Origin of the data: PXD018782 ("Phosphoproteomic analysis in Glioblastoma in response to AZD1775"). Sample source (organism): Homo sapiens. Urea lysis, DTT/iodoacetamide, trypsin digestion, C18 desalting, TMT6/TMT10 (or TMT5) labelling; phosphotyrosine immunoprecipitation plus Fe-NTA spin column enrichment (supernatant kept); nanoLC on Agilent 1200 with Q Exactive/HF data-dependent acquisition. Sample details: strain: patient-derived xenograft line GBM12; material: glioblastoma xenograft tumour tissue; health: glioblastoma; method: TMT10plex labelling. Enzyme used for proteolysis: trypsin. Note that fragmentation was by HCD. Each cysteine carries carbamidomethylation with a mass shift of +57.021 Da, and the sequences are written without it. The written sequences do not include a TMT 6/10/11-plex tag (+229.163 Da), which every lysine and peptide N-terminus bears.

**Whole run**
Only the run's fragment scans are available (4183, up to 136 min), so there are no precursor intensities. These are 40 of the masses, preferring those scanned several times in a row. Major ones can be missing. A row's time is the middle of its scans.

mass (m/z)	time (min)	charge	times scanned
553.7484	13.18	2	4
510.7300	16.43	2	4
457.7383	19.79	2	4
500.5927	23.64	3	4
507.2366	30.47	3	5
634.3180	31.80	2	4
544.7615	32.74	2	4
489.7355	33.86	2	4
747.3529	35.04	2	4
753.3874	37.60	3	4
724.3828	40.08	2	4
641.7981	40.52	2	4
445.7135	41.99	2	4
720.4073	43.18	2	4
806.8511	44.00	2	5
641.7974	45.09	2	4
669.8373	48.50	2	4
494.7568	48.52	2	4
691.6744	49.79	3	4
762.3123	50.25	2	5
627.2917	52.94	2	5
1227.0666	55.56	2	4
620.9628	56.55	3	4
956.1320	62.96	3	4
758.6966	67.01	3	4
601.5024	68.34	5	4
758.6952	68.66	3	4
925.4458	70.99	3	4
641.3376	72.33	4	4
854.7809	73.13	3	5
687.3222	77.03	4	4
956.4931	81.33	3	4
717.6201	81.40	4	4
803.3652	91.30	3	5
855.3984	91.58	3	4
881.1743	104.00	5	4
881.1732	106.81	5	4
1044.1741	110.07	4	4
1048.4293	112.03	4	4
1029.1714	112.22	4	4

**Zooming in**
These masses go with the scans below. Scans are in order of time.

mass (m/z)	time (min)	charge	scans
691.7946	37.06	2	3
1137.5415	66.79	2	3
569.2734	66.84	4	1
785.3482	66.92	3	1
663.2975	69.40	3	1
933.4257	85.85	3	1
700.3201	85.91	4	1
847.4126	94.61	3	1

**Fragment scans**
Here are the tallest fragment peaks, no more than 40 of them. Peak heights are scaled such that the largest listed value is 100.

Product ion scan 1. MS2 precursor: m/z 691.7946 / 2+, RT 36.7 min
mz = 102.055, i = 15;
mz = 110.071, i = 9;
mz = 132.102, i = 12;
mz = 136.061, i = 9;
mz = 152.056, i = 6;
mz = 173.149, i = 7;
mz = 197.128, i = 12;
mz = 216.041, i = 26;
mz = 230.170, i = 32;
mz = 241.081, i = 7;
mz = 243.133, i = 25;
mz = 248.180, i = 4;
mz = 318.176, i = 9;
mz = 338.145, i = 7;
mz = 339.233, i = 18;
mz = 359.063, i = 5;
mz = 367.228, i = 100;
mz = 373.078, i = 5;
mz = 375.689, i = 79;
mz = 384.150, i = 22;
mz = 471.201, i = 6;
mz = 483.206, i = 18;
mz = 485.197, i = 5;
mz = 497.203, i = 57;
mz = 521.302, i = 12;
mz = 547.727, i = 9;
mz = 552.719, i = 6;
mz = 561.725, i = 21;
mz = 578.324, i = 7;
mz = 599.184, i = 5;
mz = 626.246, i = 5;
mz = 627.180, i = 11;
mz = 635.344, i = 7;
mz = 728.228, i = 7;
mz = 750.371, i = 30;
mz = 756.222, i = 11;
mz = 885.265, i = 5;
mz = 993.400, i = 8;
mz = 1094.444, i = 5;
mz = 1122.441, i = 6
Candidate peptides:
- HPGGGDY(+79.97)EEL, probability 99%
Peak annotations:
immonium E 102.055
immonium H 110.071
y1+ 132.102
immonium Y(ph) 216.041
tag ion 230.170
y2-H2O+ 243.133
b5++ 318.176
a1+ 339.233
internal DY(+79.97) 359.063
b1+ 367.228
internal Y(+79.97)E 373.078
b6++ 375.689
internal PGGGD 384.150
b7++ 497.203
b3+ 521.302
b8-H2O++ 552.719
b8++ 561.725
b4+ 578.324
b9++ 626.246
internal PGGGDY(+79.97) 627.180
b5+ 635.344
b6+ 750.371
b7+ 993.400
a8+ 1094.444
b8+ 1122.441

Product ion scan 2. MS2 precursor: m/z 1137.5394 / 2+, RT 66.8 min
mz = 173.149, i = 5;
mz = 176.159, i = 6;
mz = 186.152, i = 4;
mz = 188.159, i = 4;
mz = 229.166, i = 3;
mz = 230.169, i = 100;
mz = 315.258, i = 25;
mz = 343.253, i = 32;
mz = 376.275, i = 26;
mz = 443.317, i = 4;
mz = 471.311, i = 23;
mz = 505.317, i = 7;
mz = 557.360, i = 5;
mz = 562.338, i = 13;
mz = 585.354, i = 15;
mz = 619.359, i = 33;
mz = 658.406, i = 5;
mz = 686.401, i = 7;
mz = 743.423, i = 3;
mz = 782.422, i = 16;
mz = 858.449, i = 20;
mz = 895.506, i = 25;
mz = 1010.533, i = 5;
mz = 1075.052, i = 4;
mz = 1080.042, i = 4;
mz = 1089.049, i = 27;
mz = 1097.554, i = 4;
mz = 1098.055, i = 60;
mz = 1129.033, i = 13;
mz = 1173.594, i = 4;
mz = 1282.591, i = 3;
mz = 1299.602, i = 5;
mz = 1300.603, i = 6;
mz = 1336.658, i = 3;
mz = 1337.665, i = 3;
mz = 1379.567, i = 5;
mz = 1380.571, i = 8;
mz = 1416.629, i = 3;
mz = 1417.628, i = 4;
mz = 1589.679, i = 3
Candidate peptides:
- IQNTGDY(+79.97)YDLYGGEK, probability 95%
Peak annotations:
tag ion 230.169
a1+ 315.258
b1+ 343.253
y1+ 376.275
a2+ 443.317
b2+ 471.311
y2+ 505.317
a3+ 557.360
y3+ 562.338
b3+ 585.354
y4+ 619.359
a4+ 658.406
b4+ 686.401
b5+ 743.423
y5+ 782.422
b6+ 858.449
y6+ 895.506
y7+ 1010.533
parent-NH3++ 1129.033
y8+ 1173.594
b9+ 1379.567
b9+ isotope 1380.571
y9+ 1416.629
y9+ isotope 1417.628

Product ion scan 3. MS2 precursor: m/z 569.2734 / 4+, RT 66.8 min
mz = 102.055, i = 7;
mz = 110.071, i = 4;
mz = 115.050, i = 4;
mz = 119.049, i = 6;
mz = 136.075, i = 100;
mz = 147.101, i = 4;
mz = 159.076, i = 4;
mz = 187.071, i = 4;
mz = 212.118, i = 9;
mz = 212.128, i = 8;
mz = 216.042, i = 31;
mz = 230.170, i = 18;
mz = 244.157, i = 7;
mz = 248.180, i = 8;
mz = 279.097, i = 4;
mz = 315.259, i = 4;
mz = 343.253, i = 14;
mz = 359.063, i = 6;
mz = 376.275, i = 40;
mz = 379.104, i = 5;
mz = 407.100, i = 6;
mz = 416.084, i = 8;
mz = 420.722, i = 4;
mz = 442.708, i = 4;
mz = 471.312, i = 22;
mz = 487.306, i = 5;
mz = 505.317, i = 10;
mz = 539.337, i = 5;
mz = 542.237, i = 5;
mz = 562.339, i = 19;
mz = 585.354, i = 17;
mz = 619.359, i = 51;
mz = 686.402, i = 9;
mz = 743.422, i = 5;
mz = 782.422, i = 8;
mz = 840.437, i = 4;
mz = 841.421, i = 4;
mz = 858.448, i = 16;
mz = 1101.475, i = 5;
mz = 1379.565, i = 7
Same neutral mass as scan 2, in a different charge state and at about the same time. Recurring here: scan 2's b5+, b6+, b9+, y1+, y2+, y3+, y4+ and y5+.
Candidate peptides:
- IQNTGDY(+79.97)YDLYGGEK, probability 90%
- IQNTGDYY(+79.97)DLYGGEK, probability 10%
Peak annotations (best match):
immonium E 102.055
internal GG 115.050
immonium Y 136.075
internal TG 159.076
internal GE 187.071
immonium Y(ph) 216.042
tag ion 230.170
y2-H2O++ 244.157
internal YD 279.097
a1+ 315.259
b1+ 343.253
internal DY(+79.97) 359.063
y1+ 376.275
internal Y(+79.97)Y-CO 379.104
internal Y(+79.97)Y 407.100
internal GDY(+79.97) 416.084
b2+ 471.312
y2-H2O+ 487.306
y2+ 505.317
y3+ 562.339
b3+ 585.354
y4+ 619.359
b4+ 686.402
b5+ 743.422
y5+ 782.422
b6-H2O+ 840.437
b6-NH3+ 841.421
b6+ 858.448
b7+ 1101.475
b9+ 1379.565

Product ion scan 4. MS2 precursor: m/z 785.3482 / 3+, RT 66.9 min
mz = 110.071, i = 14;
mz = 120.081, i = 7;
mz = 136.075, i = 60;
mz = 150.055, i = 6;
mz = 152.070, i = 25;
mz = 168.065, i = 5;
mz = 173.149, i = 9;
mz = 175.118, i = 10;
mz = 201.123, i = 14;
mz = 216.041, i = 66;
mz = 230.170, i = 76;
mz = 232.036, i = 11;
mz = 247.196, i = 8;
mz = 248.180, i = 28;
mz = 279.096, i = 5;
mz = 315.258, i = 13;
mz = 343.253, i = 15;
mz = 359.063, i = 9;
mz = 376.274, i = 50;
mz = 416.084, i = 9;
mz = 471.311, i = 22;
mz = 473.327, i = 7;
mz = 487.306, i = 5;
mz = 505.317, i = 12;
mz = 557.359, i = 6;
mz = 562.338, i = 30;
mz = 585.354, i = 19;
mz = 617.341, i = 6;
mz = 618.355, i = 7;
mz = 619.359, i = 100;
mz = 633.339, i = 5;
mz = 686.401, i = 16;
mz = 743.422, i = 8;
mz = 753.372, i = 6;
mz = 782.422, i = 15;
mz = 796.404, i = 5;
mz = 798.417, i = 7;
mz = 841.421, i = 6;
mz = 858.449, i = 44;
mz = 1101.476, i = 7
Against scan 3, the neutral mass is about 79.96 Da heavier. Shared peaks include that scan's b5+, b6+, b7+, y1+, y2+, y3+, y4+ and y5+.
Candidate peptides:
- IQNTGDY(+79.97)Y(+79.97)DLYGGEK, probability 95%
Peak annotations:
immonium Y 136.075
immonium Y(ph) 216.041
tag ion 230.170
a1+ 315.258
b1+ 343.253
internal DY(+79.97) 359.063
y1+ 376.274
internal GDY(+79.97) 416.084
b2+ 471.311
y2-H2O+ 487.306
y2+ 505.317
a3+ 557.359
y3+ 562.338
b3+ 585.354
y4+ 619.359
b4+ 686.401
b5+ 743.422
y5+ 782.422
b6-NH3+ 841.421
b6+ 858.449
b7+ 1101.476

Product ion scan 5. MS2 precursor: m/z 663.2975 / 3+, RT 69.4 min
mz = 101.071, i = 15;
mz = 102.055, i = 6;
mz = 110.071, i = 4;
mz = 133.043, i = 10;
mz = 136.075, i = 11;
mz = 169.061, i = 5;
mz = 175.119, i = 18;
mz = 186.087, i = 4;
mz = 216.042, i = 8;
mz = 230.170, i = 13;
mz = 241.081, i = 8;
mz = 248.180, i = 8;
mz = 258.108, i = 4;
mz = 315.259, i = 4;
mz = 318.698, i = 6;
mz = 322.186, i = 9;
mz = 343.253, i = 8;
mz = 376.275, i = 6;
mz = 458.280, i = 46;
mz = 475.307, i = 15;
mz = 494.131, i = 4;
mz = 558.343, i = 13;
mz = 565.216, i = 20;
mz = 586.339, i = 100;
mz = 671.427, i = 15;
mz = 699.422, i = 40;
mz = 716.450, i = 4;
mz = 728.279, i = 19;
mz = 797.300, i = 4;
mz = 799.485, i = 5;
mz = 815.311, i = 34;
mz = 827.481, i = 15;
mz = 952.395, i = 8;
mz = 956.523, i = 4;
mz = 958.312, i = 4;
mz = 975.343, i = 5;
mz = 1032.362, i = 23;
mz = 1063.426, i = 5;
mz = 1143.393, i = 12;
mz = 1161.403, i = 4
Candidate peptides:
- IDQLQEGCSYY(+79.97)FR, probability 95%
Peak annotations:
immonium Q 101.071
immonium E 102.055
immonium C(cam) 133.043
immonium Y 136.075
y1+ 175.119
immonium Y(ph) 216.042
tag ion 230.170
internal QE 258.108
a1+ 315.259
y2+ 322.186
b1+ 343.253
b2+ 458.280
internal SYY(+79.97) 494.131
a3+ 558.343
y3+ 565.216
b3+ 586.339
a4+ 671.427
b4+ 699.422
y4+ 728.279
y5-H2O+ 797.300
a5+ 799.485
y5+ 815.311
b5+ 827.481
b6+ 956.523
y6-NH3+ 958.312
y6+ 975.343
y7+ 1032.362
y8-H2O+ 1143.393
y8+ 1161.403

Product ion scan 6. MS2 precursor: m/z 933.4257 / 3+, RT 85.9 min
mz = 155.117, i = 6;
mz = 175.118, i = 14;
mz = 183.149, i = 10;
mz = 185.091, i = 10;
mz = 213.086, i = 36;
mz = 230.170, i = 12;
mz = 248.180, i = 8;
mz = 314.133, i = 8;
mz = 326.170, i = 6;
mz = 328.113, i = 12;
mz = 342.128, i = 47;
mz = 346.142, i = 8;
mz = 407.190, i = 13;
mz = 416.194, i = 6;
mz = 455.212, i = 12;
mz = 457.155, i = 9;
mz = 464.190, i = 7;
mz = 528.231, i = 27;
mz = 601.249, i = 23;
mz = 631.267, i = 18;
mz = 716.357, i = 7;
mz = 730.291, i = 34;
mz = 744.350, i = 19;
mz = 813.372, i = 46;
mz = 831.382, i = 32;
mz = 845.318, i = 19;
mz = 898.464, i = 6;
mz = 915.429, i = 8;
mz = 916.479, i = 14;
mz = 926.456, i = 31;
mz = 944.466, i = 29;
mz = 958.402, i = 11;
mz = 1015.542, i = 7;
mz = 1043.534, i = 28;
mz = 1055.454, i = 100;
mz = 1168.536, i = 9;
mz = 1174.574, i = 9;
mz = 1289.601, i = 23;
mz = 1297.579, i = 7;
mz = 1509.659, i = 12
Candidate peptides:
- TGY(+79.97)LSIVMDPDELPLDEHCER, probability 99%
Peak annotations:
y1+ 175.118
internal DP-CO 185.091
internal DP 213.086
tag ion 230.170
internal PLD 326.170
internal DPD 328.113
internal PDE 342.128
internal VMD 346.142
internal PDEL 455.212
internal DPDE 457.155
y3+ 464.190
y8++ 528.231
y4+ 601.249
b3+ 631.267
a4+ 716.357
y5+ 730.291
b4+ 744.350
b5-H2O+ 813.372
b5+ 831.382
y6+ 845.318
b6-H2O+ 926.456
b6+ 944.466
y7+ 958.402
a7+ 1015.542
b7+ 1043.534
y8+ 1055.454
y9+ 1168.536
b8+ 1174.574
b9+ 1289.601
y10+ 1297.579
y12+ 1509.659

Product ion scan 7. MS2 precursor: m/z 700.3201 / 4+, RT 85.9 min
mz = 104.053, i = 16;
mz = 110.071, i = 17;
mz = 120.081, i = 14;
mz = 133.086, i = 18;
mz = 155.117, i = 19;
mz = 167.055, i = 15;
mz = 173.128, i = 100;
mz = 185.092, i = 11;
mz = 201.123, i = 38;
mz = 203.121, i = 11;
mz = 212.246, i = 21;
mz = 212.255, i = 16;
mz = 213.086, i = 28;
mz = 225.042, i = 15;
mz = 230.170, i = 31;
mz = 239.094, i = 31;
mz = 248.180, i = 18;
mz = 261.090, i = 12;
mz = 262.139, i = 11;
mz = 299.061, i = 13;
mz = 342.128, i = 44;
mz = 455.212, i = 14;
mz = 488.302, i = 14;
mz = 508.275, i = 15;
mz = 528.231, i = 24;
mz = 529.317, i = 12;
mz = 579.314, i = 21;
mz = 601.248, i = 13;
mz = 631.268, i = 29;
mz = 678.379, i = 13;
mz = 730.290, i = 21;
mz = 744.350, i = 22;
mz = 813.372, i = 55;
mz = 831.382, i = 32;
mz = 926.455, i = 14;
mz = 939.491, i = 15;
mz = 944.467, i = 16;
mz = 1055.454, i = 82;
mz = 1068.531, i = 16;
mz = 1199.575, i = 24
Same neutral mass as scan 6, at another charge and at about the same time. The peaks in common include scan 6's b3+, b4+, b5+, b6+, y4+, y5+, y8+ and y8++.
Candidate peptides:
- TGY(+79.97)LSIVMDPDELPLDEHCER, probability 90%
Peak annotations:
immonium M 104.053
immonium H 110.071
tag ion 230.170
internal PDE 342.128
internal PDEL 455.212
y8++ 528.231
y4+ 601.248
b3+ 631.268
y5+ 730.290
b4+ 744.350
b5-H2O+ 813.372
b5+ 831.382
b6-H2O+ 926.455
b6+ 944.467
y8+ 1055.454

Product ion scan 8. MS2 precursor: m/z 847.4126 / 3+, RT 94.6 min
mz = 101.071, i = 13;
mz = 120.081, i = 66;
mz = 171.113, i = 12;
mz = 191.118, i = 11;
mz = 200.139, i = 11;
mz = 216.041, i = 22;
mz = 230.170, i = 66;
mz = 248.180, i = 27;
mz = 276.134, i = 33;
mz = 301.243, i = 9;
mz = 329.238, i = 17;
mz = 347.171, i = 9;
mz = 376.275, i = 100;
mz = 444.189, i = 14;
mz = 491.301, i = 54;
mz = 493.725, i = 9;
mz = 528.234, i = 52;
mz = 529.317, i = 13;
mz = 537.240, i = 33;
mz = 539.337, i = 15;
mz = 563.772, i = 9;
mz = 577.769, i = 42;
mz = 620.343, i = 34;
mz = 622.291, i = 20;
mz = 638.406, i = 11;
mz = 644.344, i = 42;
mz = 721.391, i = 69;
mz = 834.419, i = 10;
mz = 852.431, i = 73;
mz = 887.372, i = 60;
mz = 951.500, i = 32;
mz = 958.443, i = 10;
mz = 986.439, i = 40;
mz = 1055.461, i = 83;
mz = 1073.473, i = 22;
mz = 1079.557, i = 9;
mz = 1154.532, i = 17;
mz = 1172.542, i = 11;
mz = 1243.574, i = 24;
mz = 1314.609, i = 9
Candidate peptides:
- VAEDY(+79.97)VSVAAFQVMTEDK, probability 90%
Peak annotations:
immonium Q 101.071
immonium F 120.081
internal VA 171.113
immonium Y(ph) 216.041
tag ion 230.170
internal FQ 276.134
a1+ 301.243
b1+ 329.238
internal AFQ 347.171
y1+ 376.275
y2+ 491.301
b3+ 529.317
y3+ 620.343
b4+ 644.344
y4+ 721.391
y5-H2O+ 834.419
y5+ 852.431
b5+ 887.372
y6+ 951.500
a6+ 958.443
b6+ 986.439
b7-H2O+ 1055.461
b7+ 1073.473
y7+ 1079.557
b8-H2O+ 1154.532
b8+ 1172.542
b9+ 1243.574
b10+ 1314.609

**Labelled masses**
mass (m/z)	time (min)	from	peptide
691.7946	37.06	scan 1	HPGGGDY(+79.97)EEL
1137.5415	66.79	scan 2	IQNTGDY(+79.97)YDLYGGEK
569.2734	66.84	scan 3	IQNTGDY(+79.97)YDLYGGEK (site uncertain)
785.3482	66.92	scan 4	IQNTGDY(+79.97)Y(+79.97)DLYGGEK
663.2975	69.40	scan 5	IDQLQEGCSYY(+79.97)FR
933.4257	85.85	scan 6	TGY(+79.97)LSIVMDPDELPLDEHCER
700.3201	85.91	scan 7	TGY(+79.97)LSIVMDPDELPLDEHCER
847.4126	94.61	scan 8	VAEDY(+79.97)VSVAAFQVMTEDK